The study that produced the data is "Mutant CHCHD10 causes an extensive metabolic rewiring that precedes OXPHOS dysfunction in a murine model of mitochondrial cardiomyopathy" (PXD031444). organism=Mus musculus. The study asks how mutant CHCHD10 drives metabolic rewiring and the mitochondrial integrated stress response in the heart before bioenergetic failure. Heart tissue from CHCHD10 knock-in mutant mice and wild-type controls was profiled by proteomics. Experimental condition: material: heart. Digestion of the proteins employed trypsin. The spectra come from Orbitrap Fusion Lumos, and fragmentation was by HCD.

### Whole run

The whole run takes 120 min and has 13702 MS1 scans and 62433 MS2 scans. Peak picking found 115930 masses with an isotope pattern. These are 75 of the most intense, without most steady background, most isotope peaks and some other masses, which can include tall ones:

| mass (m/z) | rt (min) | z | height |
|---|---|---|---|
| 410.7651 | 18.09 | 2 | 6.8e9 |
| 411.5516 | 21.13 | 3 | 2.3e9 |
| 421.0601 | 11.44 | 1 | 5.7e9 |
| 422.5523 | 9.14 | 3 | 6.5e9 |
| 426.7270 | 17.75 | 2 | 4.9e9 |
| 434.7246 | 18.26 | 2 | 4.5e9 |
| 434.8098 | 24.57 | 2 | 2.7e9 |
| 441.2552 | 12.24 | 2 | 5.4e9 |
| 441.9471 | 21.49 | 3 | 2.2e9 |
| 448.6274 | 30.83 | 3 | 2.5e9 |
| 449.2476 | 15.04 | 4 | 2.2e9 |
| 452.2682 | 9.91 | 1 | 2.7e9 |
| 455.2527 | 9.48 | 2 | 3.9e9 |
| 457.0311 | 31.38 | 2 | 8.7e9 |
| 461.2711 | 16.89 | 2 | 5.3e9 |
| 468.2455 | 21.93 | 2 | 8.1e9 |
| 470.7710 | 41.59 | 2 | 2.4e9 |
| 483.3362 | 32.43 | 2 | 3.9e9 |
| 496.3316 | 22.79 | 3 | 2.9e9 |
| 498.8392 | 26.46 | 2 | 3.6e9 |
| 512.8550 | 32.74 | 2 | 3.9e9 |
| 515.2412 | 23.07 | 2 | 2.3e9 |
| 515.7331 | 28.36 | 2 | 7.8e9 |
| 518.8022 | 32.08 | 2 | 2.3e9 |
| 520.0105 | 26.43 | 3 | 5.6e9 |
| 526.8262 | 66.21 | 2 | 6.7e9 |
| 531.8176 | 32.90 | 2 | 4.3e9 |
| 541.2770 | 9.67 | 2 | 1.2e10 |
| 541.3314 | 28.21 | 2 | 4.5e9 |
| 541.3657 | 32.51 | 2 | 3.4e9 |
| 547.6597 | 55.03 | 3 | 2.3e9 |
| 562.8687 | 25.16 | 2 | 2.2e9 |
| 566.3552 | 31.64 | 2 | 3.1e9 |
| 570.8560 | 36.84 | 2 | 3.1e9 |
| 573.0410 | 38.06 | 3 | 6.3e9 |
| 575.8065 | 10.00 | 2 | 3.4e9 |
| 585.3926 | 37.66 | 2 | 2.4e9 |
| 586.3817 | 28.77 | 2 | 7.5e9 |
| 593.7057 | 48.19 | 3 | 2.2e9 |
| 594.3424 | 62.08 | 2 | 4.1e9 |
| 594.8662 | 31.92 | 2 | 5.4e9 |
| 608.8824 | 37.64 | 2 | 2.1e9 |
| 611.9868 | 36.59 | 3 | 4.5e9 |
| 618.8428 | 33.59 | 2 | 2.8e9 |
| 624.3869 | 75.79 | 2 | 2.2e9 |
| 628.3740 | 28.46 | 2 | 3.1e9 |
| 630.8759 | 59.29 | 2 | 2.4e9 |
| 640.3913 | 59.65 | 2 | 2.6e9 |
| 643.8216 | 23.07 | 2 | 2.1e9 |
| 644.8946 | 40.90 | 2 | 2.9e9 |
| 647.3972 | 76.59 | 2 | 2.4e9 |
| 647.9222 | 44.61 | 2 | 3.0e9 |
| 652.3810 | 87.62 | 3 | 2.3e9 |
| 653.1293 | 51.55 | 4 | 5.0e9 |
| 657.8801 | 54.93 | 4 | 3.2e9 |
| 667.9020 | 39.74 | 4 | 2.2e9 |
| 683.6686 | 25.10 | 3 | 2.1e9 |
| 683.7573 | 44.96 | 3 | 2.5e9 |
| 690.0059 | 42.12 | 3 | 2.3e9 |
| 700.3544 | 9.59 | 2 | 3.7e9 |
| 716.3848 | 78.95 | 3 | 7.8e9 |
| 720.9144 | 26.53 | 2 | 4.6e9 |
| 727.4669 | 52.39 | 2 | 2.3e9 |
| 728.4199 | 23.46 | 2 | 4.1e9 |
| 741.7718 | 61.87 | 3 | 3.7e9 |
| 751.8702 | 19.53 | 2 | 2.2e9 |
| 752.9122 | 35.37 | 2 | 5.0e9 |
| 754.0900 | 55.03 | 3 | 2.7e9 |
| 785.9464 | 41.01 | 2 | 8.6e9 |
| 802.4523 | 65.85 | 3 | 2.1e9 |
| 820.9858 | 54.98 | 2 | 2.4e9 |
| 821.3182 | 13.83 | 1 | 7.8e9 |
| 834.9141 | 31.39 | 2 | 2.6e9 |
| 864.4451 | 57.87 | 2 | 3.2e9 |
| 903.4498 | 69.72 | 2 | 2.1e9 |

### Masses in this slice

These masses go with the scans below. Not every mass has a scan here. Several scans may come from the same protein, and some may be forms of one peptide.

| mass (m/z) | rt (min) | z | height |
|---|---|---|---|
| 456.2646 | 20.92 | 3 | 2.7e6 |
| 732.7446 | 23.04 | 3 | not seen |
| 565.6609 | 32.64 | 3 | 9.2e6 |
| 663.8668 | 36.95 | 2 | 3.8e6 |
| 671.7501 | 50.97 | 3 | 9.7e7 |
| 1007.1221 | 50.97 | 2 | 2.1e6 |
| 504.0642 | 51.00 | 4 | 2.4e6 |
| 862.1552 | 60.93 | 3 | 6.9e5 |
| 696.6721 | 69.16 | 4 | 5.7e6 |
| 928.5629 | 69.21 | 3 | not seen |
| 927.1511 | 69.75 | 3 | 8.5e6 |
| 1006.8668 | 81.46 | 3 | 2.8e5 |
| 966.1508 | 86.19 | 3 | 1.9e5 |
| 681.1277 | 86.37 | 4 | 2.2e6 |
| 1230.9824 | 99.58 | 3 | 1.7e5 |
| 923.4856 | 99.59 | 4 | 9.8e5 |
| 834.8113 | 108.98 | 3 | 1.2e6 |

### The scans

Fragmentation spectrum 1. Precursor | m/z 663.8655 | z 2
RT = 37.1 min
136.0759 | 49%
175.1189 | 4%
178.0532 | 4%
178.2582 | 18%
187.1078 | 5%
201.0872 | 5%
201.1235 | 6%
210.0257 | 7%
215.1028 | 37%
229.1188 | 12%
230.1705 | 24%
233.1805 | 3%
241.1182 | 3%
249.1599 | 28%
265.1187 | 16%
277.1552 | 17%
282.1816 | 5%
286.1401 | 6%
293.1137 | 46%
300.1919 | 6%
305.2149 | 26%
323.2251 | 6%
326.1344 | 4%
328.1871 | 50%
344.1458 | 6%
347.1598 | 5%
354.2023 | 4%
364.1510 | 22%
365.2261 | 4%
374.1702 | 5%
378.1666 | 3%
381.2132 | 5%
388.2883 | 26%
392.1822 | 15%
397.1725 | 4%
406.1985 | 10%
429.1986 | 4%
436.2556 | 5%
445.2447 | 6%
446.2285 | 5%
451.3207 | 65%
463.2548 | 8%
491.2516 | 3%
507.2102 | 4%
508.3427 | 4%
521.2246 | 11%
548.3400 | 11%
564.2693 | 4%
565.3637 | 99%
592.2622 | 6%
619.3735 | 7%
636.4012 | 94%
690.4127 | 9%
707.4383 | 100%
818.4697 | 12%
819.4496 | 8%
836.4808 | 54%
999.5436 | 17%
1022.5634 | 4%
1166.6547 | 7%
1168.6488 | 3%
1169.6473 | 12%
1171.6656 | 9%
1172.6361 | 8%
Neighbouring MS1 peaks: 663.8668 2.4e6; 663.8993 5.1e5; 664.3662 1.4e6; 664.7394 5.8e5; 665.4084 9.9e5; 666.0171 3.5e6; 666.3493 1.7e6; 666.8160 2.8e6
Fragment annotation: 451.3207 = y1, 565.3637 = y2, 636.4012 = y3, 707.4383 = y4, 836.4808 = y5, 999.5436 = y6, 215.1028 = b2, 328.1871 = b3, 491.2516 = b4, 548.3400 = y2-NH3, 619.3735 = y3-NH3, 690.4127 = y4-NH3, 818.4697 = y5-H2O, 819.4496 = y5-NH3, 187.1078 = a2, 300.1919 = a3, 463.2548 = a4, 201.0872 = EA internal, 201.1235 = DL-CO internal, 229.1188 = DL internal, 249.1599 = LY-CO internal, 265.1187 = YE-CO internal, 277.1552 = LY internal, 293.1137 = YE internal, 364.1510 = YEA internal, 392.1822 = DLY internal, 406.1985 = LYE internal, 521.2246 = DLYE internal, 136.0759 = imm Y, 305.2149 = whole tag
Match: VDLYEAANK(tmtpro)
Chance of being right: 0.99
Source protein: Prostaglandin E synthase 2 (Ptges2, Q8BWM0)

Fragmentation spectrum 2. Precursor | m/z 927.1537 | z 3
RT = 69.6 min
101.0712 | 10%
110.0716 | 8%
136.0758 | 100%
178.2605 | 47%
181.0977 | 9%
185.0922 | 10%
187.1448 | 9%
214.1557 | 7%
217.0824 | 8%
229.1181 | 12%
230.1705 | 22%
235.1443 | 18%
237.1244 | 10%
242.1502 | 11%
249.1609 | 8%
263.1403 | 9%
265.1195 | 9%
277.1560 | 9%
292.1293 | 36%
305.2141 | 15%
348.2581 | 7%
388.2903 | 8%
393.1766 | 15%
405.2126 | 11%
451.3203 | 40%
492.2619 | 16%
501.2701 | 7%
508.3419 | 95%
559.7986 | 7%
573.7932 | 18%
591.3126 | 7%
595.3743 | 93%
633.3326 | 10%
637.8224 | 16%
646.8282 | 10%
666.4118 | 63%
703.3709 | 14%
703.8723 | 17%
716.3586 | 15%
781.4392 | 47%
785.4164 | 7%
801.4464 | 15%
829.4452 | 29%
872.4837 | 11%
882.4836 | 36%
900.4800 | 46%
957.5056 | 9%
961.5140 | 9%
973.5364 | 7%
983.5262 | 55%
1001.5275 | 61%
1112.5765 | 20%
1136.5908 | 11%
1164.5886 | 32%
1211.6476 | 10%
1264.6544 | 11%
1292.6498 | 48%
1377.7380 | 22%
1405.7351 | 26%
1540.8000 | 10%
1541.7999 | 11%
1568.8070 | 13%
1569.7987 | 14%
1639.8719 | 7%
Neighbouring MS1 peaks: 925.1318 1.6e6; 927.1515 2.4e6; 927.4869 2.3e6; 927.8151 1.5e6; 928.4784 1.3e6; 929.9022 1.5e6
Fragment annotation: 451.3203 = y1, 508.3419 = y2, 595.3743 = y3, 666.4118 = y4, 781.4392 = y5, 882.4836 = y6, 983.5262 = y7, 1112.5765 = y8, 1211.6476 = y9, 716.3586 = b6, 829.4452 = b7, 900.4800 = b8, 1001.5275 = b9, 501.2701 = b9²⁺, 1164.5886 = b10, 1292.6498 = b11, 646.8282 = b11²⁺, 1405.7351 = b12, 703.3709 = b12²⁺, 1568.8070 = b13, 573.7932 = b10-H2O²⁺, 637.8224 = b11-H2O²⁺, 187.1448 = a2, 801.4464 = a7, 872.4837 = a8, 973.5364 = a9, 1136.5908 = a10, 1264.6544 = a11, 1377.7380 = a12, 1540.8000 = a13, 214.1557 = QL-CO internal, 217.0824 = TD internal, 229.1181 = LD internal, 235.1443 = YV-CO internal, 237.1244 = TY-CO internal, 242.1502 = QL internal, 249.1609 = LY-CO internal, 263.1403 = YV internal, 265.1195 = TY internal, 277.1560 = LY internal, 292.1293 = YQ internal, 393.1766 = TYQ internal, 405.2126 = YQL internal, 101.0712 = imm Q, 136.0758 = imm Y, 305.2141 = whole tag, 703.8723 = b12²⁺ M+1, 1541.7999 = a13 M+1, 1569.7987 = b13 M+1
Match: TLDRETIATYQLYVETTDASGK(tmtpro)
Chance of being right: 0.99
Source protein: Cadherin-13 (Cdh13, Q9WTR5)

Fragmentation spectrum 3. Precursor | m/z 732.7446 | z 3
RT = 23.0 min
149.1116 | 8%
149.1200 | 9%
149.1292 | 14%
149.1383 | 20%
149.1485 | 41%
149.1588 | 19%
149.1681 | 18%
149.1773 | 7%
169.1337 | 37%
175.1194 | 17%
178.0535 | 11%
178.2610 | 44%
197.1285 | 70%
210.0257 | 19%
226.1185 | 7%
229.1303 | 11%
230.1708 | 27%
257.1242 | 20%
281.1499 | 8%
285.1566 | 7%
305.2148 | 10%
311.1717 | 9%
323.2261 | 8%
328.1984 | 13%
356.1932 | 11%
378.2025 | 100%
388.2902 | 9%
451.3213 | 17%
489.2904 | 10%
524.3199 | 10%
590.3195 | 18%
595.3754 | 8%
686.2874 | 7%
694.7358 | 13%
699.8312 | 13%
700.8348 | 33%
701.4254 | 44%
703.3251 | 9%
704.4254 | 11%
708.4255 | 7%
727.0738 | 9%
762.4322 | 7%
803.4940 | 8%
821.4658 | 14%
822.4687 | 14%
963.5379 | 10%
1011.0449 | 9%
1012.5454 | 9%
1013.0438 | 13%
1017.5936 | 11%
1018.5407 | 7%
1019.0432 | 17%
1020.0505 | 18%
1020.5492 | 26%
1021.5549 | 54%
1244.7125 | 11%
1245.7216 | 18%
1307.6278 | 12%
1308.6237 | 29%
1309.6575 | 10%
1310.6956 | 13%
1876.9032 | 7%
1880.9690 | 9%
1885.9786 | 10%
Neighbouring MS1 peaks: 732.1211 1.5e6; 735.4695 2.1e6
Fragment annotation: 451.3213 = y1, 595.3754 = y3, 821.4658 = y5, 489.2904 = y6²⁺, 590.3195 = y8²⁺, 704.4254 = b4, 803.4940 = b5, 1017.5936 = b7, 727.0738 = parent-NH3³⁺, 305.2148 = whole tag, 822.4687 = y5 M+1
Match: DVGK(tmtpro)VVDSDRPEGSK(tmtpro)
Chance of being right: 0.90
Source protein: Cadherin-13 (Cdh13, Q9WTR5)

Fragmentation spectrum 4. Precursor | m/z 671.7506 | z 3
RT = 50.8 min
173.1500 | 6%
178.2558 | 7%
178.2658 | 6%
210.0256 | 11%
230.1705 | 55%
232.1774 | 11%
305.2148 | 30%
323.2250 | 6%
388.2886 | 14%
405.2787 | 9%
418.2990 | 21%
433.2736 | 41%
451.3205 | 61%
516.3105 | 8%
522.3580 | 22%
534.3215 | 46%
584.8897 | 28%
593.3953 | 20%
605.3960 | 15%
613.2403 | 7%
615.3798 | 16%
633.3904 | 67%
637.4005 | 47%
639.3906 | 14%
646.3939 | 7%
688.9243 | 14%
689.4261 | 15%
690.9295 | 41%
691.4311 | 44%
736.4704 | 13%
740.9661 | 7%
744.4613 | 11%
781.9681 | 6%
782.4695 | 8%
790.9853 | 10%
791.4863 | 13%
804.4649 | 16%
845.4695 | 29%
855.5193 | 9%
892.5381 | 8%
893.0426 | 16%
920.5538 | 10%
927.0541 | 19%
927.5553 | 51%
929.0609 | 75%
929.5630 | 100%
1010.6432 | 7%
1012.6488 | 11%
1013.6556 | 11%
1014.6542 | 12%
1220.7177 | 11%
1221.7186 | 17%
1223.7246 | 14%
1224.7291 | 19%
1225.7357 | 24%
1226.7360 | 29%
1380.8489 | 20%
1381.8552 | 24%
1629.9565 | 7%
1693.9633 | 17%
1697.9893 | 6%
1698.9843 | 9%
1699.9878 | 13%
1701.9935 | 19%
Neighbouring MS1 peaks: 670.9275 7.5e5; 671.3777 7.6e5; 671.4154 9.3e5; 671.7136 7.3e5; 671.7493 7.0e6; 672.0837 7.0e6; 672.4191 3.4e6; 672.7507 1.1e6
Fragment annotation: 451.3205 = y1, 637.4005 = y2, 736.4704 = y3, 584.8897 = y4²⁺, 1380.8489 = y6, 690.9295 = y6²⁺, 790.9853 = y8²⁺, 433.2736 = b1, 534.3215 = b2, 633.3904 = b3, 845.4695 = b5, 639.3906 = b6²⁺, 688.9243 = b7²⁺, 781.9681 = b8²⁺, 782.4695 = y8-NH3²⁺, 516.3105 = b2-H2O, 615.3798 = b3-H2O, 405.2787 = a1, 605.3960 = a3, 744.4613 = VPDK(tmtpro) internal, 305.2148 = whole tag, 689.4261 = b7²⁺ M+1, 691.4311 = y6²⁺ M+1, 791.4863 = y8²⁺ M+1, 1381.8552 = y6 M+1
Match: (tmtpro)-QTVPDK(tmtpro)VWK(tmtpro)
Chance of being right: 0.99
Source protein: Cadherin-13 (Cdh13, Q9WTR5)

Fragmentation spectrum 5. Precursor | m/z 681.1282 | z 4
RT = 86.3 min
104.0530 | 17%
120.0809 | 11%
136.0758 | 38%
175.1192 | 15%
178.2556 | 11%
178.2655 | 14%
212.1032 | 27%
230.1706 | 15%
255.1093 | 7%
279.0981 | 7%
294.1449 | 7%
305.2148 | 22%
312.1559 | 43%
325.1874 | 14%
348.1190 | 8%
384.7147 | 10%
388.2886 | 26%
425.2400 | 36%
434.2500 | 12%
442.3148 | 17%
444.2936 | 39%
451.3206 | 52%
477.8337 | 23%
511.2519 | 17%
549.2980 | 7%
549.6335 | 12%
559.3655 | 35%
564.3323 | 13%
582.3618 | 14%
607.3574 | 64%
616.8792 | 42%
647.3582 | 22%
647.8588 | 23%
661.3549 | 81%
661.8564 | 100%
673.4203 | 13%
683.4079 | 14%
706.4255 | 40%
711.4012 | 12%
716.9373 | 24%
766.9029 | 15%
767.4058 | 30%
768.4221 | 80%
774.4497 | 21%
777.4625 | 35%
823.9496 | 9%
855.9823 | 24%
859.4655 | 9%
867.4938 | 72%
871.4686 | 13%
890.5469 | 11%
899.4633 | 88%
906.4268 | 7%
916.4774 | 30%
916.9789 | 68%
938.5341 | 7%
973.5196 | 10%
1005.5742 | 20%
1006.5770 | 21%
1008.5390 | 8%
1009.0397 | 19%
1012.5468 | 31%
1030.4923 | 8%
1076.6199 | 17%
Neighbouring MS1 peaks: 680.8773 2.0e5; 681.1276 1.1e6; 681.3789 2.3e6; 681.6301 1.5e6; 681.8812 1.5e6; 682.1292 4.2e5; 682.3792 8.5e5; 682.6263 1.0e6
Fragment annotation: 175.1192 = y1, 444.2936 = y4, 607.3574 = y5, 706.4255 = y6, 777.4625 = y7, 890.5469 = y8, 1005.5742 = y9, 1076.6199 = y10, 661.3549 = b9²⁺, 766.9029 = b11²⁺, 549.2980 = b12³⁺, 916.4774 = b14²⁺, 1008.5390 = b16²⁺, 255.1093 = b2-NH3, 325.1874 = PNL internal, 511.2519 = PNLAD internal, 104.0530 = imm M, 120.0809 = imm F, 136.0758 = imm Y, 305.2148 = whole tag, 549.6335 = b12³⁺ M+1, 661.8564 = b9²⁺ M+1, 1006.5770 = y9 M+1
Match: DRPFMGGQK(tmtpro)PNLADLAVYGVLR
Chance of being right: 0.90
Source protein: Prostaglandin E synthase 2 (Ptges2, Q8BWM0)

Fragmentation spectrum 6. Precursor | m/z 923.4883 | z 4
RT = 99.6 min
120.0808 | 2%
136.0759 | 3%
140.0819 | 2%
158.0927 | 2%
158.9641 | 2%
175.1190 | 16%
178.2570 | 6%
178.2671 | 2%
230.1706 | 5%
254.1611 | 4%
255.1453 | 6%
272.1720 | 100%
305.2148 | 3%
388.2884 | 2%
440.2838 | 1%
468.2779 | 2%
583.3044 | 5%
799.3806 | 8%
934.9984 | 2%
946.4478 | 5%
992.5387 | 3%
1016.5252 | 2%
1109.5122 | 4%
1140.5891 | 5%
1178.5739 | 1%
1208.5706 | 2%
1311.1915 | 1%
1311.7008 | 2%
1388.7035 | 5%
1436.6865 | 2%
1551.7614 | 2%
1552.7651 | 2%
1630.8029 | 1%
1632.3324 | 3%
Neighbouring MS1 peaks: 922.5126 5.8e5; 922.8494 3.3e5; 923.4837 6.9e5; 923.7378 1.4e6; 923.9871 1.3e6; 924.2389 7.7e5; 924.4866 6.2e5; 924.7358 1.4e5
Fragment annotation: 175.1190 = y1, 272.1720 = y2, 468.2779 = b1, 583.3044 = b2, 799.3806 = b4, 946.4478 = b5, 1109.5122 = b6, 1208.5706 = b7, 1436.6865 = b9, 934.9984 = b10²⁺, 1016.5252 = b11²⁺, 992.5387 = b19³⁺, 1140.5891 = b23³⁺, 158.0927 = y1-NH3, 254.1611 = y2-H2O, 255.1453 = y2-NH3, 440.2838 = a1, 120.0808 = imm F, 136.0759 = imm Y, 305.2148 = whole tag
Match: (tmtpro)-YDTDFYVLDK(tmtpro)YPLAVRPFYTMPDPR
Chance of being right: 0.99
Source protein: Aspartate--tRNA ligase, cytoplasmic (Dars1, Q922B2)

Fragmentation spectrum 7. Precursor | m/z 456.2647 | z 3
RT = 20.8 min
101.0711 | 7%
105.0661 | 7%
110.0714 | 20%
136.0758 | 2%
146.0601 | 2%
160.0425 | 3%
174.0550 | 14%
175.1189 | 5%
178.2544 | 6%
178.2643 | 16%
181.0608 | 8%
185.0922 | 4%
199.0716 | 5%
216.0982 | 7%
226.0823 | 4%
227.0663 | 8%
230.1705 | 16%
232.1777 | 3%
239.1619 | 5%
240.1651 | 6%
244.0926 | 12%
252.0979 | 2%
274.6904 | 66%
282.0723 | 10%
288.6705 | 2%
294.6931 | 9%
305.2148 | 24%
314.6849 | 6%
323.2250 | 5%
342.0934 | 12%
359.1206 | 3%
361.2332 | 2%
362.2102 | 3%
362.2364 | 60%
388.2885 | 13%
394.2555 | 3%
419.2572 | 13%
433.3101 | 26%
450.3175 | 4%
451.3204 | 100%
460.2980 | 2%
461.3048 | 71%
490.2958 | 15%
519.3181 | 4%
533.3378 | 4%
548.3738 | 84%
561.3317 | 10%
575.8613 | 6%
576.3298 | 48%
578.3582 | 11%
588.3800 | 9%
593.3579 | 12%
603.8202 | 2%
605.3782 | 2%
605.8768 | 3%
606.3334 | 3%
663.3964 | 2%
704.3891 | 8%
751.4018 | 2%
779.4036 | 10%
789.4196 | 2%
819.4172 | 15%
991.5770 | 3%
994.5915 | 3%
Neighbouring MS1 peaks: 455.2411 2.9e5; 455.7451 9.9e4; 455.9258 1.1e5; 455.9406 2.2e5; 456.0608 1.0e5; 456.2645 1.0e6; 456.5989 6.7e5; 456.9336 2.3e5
Fragment annotation: 451.3204 = y1, 548.3738 = y2, 274.6904 = y2²⁺, 663.3964 = y3, 362.2364 = b1, 461.3048 = b2, 576.3298 = b3, 704.3891 = b4, 819.4172 = b5, 433.3101 = a2, 216.0982 = DQ-CO internal, 244.0926 = DQ internal, 359.1206 = DQD internal, 101.0711 = imm Q, 305.2148 = whole tag
Match: (tmtpro)-GVDQDPK(tmtpro)
Chance of being right: 0.99
Source protein: Cadherin-13 (Cdh13, Q9WTR5)

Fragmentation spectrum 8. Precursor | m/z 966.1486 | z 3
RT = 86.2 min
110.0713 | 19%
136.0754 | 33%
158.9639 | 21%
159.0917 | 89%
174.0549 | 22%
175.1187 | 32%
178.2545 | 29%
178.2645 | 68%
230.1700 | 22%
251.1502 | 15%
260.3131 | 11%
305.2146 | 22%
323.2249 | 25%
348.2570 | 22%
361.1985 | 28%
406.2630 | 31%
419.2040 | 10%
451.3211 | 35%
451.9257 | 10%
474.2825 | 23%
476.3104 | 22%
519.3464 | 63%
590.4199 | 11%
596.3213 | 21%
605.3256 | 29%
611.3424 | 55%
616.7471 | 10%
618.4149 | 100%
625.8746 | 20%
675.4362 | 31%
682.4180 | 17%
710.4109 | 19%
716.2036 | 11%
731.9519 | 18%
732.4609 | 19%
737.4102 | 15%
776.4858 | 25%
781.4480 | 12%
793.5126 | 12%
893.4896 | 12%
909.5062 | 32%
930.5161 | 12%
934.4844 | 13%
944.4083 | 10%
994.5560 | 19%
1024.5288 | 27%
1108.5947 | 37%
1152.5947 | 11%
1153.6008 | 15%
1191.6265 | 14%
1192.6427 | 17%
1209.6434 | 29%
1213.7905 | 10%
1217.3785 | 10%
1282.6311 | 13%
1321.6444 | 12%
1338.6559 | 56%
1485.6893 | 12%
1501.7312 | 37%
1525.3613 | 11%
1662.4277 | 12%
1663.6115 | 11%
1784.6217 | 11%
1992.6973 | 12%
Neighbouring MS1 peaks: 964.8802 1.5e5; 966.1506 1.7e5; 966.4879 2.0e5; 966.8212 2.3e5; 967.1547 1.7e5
Fragment annotation: nothing assigned
Match: no confident match

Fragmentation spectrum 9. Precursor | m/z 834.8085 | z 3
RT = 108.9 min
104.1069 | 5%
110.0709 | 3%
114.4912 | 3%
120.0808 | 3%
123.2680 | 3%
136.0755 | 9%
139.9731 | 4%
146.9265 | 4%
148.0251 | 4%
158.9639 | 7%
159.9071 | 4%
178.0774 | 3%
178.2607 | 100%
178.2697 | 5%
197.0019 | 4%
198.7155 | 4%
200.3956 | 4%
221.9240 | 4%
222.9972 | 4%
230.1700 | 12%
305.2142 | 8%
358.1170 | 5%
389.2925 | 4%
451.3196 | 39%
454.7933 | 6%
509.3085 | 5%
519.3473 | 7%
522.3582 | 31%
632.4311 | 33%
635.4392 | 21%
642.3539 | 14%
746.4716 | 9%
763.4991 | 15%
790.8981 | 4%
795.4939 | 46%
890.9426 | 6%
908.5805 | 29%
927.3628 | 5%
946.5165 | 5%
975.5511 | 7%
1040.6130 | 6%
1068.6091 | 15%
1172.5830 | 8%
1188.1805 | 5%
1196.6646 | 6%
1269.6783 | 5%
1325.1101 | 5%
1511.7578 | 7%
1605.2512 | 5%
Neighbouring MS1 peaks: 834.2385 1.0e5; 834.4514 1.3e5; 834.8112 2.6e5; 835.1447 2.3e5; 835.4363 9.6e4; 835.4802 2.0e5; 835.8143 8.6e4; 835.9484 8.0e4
Fragment annotation: 451.3196 = y1, 522.3582 = y2, 635.4392 = y3, 763.4991 = y4, 519.3473 = b2, 632.4311 = b3, 795.4939 = b4, 908.5805 = b5, 1068.6091 = b6, 1196.6646 = b7, 746.4716 = y4-NH3, 1040.6130 = a6, 136.0755 = imm Y, 305.2142 = whole tag
Match: (tmtpro)-TLLYLC(cam)QSLEDVQLAK(tmtpro)
Chance of being right: 0.99
Source protein: Pentatricopeptide repeat-containing protein 2, mitochondrial (Ptcd2, Q8R3K3)

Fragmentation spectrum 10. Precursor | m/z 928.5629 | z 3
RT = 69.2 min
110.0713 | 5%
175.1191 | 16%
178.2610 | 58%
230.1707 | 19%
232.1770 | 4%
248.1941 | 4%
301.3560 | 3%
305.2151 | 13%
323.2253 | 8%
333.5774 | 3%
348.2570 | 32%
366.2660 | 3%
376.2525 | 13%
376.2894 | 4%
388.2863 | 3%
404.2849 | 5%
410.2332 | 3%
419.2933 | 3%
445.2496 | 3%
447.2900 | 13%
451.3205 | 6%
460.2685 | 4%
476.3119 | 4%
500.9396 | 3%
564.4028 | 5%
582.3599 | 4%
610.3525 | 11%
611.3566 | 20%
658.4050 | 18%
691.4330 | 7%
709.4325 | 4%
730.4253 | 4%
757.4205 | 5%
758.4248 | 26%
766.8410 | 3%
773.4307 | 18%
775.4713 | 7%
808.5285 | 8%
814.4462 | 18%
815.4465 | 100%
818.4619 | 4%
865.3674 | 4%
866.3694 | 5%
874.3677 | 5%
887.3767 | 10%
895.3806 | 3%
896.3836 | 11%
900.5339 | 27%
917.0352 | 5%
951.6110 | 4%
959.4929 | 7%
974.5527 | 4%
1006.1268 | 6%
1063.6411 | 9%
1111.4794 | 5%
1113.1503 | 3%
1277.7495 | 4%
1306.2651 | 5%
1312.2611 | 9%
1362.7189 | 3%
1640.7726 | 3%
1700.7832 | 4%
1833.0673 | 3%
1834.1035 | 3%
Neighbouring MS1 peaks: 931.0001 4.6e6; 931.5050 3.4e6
Fragment annotation: 175.1191 = y1, 460.2685 = y3, 658.4050 = y5, 773.4307 = y6, 959.4929 = y8, 1833.0673 = y13, 917.0352 = y13²⁺, 974.5527 = y14²⁺, 404.2849 = b1, 951.6110 = b3, 476.3119 = b3²⁺, 1006.1268 = b10²⁺, 1063.6411 = b11²⁺, 376.2894 = a1, 305.2151 = whole tag
Match: (tmtpro)-VK(tmtpro)DLTVQK(tmtpro)ADDVVWVR
Chance of being right: 0.99
Source protein: Aspartate--tRNA ligase, cytoplasmic (Dars1, Q922B2)

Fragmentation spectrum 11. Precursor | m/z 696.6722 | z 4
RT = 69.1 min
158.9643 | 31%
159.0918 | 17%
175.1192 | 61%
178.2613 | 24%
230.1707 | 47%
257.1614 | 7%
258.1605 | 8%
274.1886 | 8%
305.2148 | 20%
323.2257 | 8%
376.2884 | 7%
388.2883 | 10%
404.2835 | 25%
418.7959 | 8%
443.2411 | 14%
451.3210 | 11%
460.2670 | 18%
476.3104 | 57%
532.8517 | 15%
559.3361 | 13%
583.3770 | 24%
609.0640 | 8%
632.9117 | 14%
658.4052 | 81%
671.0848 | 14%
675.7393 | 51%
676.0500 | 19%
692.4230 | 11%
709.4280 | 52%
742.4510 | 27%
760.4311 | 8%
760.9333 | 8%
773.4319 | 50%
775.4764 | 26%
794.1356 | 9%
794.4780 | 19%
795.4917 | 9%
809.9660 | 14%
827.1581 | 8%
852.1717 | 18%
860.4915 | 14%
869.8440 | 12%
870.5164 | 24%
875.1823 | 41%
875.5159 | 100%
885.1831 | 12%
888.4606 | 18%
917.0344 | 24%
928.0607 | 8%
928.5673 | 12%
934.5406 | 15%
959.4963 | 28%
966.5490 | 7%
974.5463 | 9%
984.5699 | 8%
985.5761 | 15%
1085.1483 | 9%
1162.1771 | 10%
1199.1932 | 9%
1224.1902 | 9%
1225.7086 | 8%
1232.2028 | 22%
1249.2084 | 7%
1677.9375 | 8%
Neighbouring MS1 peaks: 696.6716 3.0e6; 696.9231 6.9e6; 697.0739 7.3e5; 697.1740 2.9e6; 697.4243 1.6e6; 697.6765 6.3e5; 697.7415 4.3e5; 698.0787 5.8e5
The same neutral mass as scan 10, at another charge and at about the same time. Recurring here: scan 10's b3²⁺, y1, y3, y5, y6, y8, y13²⁺ and y14²⁺.
Fragment annotation: 175.1192 = y1, 274.1886 = y2, 460.2670 = y3, 559.3361 = y4, 658.4052 = y5, 773.4319 = y6, 888.4606 = y7, 959.4963 = y8, 760.4311 = y10²⁺, 809.9660 = y11²⁺, 860.4915 = y12²⁺, 917.0344 = y13²⁺, 974.5463 = y14²⁺, 794.1356 = y15³⁺, 404.2835 = b1, 418.7959 = b2²⁺, 476.3104 = b3²⁺, 532.8517 = b4²⁺, 583.3770 = b5²⁺, 632.9117 = b6²⁺, 609.0640 = b8³⁺, 671.0848 = b10³⁺, 709.4280 = b11³⁺, 742.4510 = b12³⁺, 775.4764 = b13³⁺, 870.5164 = b15³⁺, 257.1614 = y2-NH3, 443.2411 = y3-NH3, 376.2884 = a1, 159.0918 = imm W, 305.2148 = whole tag, 760.9333 = y10²⁺ M+1
Match: (tmtpro)-VK(tmtpro)DLTVQK(tmtpro)ADDVVWVR
Chance of being right: 0.99
Source protein: Aspartate--tRNA ligase, cytoplasmic (Dars1, Q922B2)

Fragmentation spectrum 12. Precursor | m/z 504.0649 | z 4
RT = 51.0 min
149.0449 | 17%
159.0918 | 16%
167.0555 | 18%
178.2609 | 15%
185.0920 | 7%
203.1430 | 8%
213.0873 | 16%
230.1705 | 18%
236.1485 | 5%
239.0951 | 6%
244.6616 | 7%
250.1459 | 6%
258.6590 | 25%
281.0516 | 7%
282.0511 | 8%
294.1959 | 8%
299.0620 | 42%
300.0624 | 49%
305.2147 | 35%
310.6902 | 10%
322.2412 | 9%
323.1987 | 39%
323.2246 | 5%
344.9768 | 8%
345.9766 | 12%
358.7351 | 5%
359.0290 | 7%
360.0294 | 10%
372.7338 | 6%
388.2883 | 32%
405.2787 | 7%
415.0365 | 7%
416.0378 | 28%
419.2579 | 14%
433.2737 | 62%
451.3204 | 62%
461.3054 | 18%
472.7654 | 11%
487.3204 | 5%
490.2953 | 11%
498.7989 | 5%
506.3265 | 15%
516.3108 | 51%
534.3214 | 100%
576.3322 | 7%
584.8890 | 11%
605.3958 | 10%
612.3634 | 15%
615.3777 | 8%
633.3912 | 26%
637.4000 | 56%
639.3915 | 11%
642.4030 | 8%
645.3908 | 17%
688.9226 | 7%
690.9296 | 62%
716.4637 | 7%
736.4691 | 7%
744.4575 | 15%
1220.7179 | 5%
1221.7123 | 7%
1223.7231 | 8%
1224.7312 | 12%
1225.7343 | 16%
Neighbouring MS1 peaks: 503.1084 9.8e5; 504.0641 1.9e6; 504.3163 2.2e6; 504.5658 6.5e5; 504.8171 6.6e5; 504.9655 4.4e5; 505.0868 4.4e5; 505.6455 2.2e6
The same neutral mass as scan 4, in a different charge state and at about the same time. Recurring here: scan 4's b3, b6²⁺, b7²⁺, y1, y2, y3, y4²⁺ and y6²⁺.
Fragment annotation: 451.3204 = y1, 637.4000 = y2, 736.4691 = y3, 584.8890 = y4²⁺, 642.4030 = y5²⁺, 690.9296 = y6²⁺, 433.2737 = b1, 534.3214 = b2, 633.3912 = b3, 639.3915 = b6²⁺, 688.9226 = b7²⁺, 310.6902 = y2-NH3²⁺, 516.3108 = b2-H2O, 615.3777 = b3-H2O, 405.2787 = a1, 506.3265 = a2, 605.3958 = a3, 185.0920 = PD-CO internal, 213.0873 = PD internal, 645.3908 = PDK(tmtpro) internal, 744.4575 = VPDK(tmtpro) internal, 159.0918 = imm W, 305.2147 = whole tag
Match: (tmtpro)-QTVPDK(tmtpro)VWK(tmtpro)
Chance of being right: 0.99
Source protein: Cadherin-13 (Cdh13, Q9WTR5)

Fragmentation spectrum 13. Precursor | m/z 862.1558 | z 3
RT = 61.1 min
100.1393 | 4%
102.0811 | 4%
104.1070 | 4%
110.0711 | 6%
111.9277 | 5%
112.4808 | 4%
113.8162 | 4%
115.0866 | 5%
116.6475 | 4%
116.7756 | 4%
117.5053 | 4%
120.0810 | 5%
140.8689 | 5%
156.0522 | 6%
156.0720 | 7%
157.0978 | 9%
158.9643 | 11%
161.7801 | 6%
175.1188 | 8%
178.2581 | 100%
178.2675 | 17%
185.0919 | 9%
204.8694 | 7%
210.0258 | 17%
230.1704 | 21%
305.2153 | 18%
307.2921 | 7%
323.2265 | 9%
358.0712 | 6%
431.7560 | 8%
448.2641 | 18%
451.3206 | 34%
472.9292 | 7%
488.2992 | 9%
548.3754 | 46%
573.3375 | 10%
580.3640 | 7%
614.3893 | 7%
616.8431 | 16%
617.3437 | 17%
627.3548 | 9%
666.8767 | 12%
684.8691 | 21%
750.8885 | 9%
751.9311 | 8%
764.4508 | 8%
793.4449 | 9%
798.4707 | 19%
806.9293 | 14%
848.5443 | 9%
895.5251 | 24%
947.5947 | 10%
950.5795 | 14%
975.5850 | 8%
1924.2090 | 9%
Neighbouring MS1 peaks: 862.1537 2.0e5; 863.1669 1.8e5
Fragment annotation: 451.3206 = y1, 614.3893 = y2, 798.4707 = y4, 895.5251 = y5, 448.2641 = y5²⁺, 627.3548 = y9²⁺, 431.7560 = b6²⁺, 975.5850 = b7, 488.2992 = b7²⁺, 616.8431 = b9²⁺, 793.4449 = b13-NH3²⁺, 947.5947 = a7, 305.2153 = whole tag, 617.3437 = b9²⁺ M+1
Match: (tmtpro)-RGATATLPC(cam)VLGTSPPSYK(tmtpro)
Chance of being right: 0.90
Source protein: Hyaluronan and proteoglycan link protein 2 (Hapln2, Q9ESM3)

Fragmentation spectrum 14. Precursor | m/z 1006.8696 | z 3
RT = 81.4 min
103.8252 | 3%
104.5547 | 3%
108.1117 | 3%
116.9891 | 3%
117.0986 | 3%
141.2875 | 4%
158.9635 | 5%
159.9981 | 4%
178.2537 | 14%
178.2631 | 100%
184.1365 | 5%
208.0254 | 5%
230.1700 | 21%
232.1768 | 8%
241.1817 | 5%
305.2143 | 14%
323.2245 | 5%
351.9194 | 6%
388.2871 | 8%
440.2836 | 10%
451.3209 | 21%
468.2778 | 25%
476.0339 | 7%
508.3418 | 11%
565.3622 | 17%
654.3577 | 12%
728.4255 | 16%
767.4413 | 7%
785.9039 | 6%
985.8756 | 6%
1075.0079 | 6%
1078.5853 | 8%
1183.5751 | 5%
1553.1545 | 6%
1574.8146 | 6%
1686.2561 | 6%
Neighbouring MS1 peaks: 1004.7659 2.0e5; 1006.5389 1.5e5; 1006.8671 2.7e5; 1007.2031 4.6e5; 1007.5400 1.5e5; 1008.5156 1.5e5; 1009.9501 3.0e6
Fragment annotation: 451.3209 = y1, 508.3418 = y2, 565.3622 = y3, 728.4255 = y4, 468.2778 = b1, 654.3577 = b2, 767.4413 = b3, 1078.5853 = b6-CH4SO, 440.2836 = a1, 305.2143 = whole tag
Match: (tmtpro)-YWLM(ox)LDEK(tmtpro)EAQQMYGGK(tmtpro)
Chance of being right: 0.65
Runners-up: (tmtpro)-YWLMLDEK(tmtpro)EAQQM(ox)YGGK(tmtpro) (0.25)
Positional isomers that this scan does not fully resolve.
Source protein: Prostaglandin E synthase 2 (Ptges2, Q8BWM0)

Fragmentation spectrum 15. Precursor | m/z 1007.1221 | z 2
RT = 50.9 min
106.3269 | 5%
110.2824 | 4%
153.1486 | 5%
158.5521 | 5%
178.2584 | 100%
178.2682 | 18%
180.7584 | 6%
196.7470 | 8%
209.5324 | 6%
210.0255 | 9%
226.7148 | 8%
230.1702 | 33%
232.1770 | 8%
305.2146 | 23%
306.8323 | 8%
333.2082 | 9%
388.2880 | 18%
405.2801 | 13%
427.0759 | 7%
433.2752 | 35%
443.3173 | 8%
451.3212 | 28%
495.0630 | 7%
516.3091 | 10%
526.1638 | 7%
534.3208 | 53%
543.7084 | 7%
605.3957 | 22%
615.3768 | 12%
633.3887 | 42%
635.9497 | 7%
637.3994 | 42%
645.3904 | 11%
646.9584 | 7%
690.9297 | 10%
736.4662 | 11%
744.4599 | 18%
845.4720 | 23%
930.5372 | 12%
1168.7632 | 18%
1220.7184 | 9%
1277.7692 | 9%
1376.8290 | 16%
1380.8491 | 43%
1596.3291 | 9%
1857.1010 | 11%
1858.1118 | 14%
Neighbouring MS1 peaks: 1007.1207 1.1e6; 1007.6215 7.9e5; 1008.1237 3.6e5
The same neutral mass as scan 4, at another charge and at about the same time. The peaks in common include scan 4's b2, b3, b5, y1, y2, y3, y6 and y6²⁺.
Fragment annotation: 451.3212 = y1, 637.3994 = y2, 736.4662 = y3, 1168.7632 = y4, 1380.8491 = y6, 690.9297 = y6²⁺, 433.2752 = b1, 534.3208 = b2, 633.3887 = b3, 845.4720 = b5, 1277.7692 = b6, 1376.8290 = b7, 516.3091 = b2-H2O, 615.3768 = b3-H2O, 405.2801 = a1, 605.3957 = a3, 645.3904 = PDK(tmtpro) internal, 744.4599 = VPDK(tmtpro) internal, 930.5372 = PDK(tmtpro)VW internal, 305.2146 = whole tag
Match: (tmtpro)-QTVPDK(tmtpro)VWK(tmtpro)
Chance of being right: 0.99
Source protein: Cadherin-13 (Cdh13, Q9WTR5)

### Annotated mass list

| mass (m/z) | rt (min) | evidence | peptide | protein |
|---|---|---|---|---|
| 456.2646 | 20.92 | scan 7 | (tmtpro)-GVDQDPK(tmtpro) | Cdh13 |
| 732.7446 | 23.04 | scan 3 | DVGK(tmtpro)VVDSDRPEGSK(tmtpro) | Cdh13 |
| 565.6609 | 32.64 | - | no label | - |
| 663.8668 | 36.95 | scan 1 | VDLYEAANK(tmtpro) | Ptges2 |
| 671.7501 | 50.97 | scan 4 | (tmtpro)-QTVPDK(tmtpro)VWK(tmtpro) | Cdh13 |
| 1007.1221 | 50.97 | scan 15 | (tmtpro)-QTVPDK(tmtpro)VWK(tmtpro) | Cdh13 |
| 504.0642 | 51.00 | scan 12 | (tmtpro)-QTVPDK(tmtpro)VWK(tmtpro) | Cdh13 |
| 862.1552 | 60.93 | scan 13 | (tmtpro)-RGATATLPC(cam)VLGTSPPSYK(tmtpro) | Hapln2 |
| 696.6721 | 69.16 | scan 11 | (tmtpro)-VK(tmtpro)DLTVQK(tmtpro)ADDVVWVR | Dars1 |
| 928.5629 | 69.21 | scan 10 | (tmtpro)-VK(tmtpro)DLTVQK(tmtpro)ADDVVWVR | Dars1 |
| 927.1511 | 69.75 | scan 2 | TLDRETIATYQLYVETTDASGK(tmtpro) | Cdh13 |
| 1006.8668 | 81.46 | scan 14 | (tmtpro)-YWLM(ox)LDEK(tmtpro)EAQQMYGGK(tmtpro) (site uncertain) | Ptges2 |
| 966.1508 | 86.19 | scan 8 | no label | - |
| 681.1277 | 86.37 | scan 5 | DRPFMGGQK(tmtpro)PNLADLAVYGVLR | Ptges2 |
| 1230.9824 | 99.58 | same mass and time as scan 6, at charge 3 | (tmtpro)-YDTDFYVLDK(tmtpro)YPLAVRPFYTMPDPR | Dars1 |
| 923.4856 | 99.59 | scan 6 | (tmtpro)-YDTDFYVLDK(tmtpro)YPLAVRPFYTMPDPR | Dars1 |
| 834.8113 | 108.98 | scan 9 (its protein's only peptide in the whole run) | (tmtpro)-TLLYLC(cam)QSLEDVQLAK(tmtpro) | Ptcd2 (rests on one peptide) |

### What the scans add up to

- Scans 1, 5 and 14: 3 peptides of Prostaglandin E synthase 2 (Ptges2, Q8BWM0). These scans cover residues 208-224, 304-312 and 320-341 of its 384 residues.
- Scans 2, 3, 4, 7, 12 and 15: 4 peptides of Cadherin-13 (Cdh13, Q9WTR5). These scans cover residues 158-172, 179-185, 202-223 and 625-633 of its 714 residues.
- Scans 6, 10 and 11: 2 peptides of Aspartate--tRNA ligase, cytoplasmic (Dars1, Q922B2). These scans cover residues 48-63 and 384-408 of its 501 residues.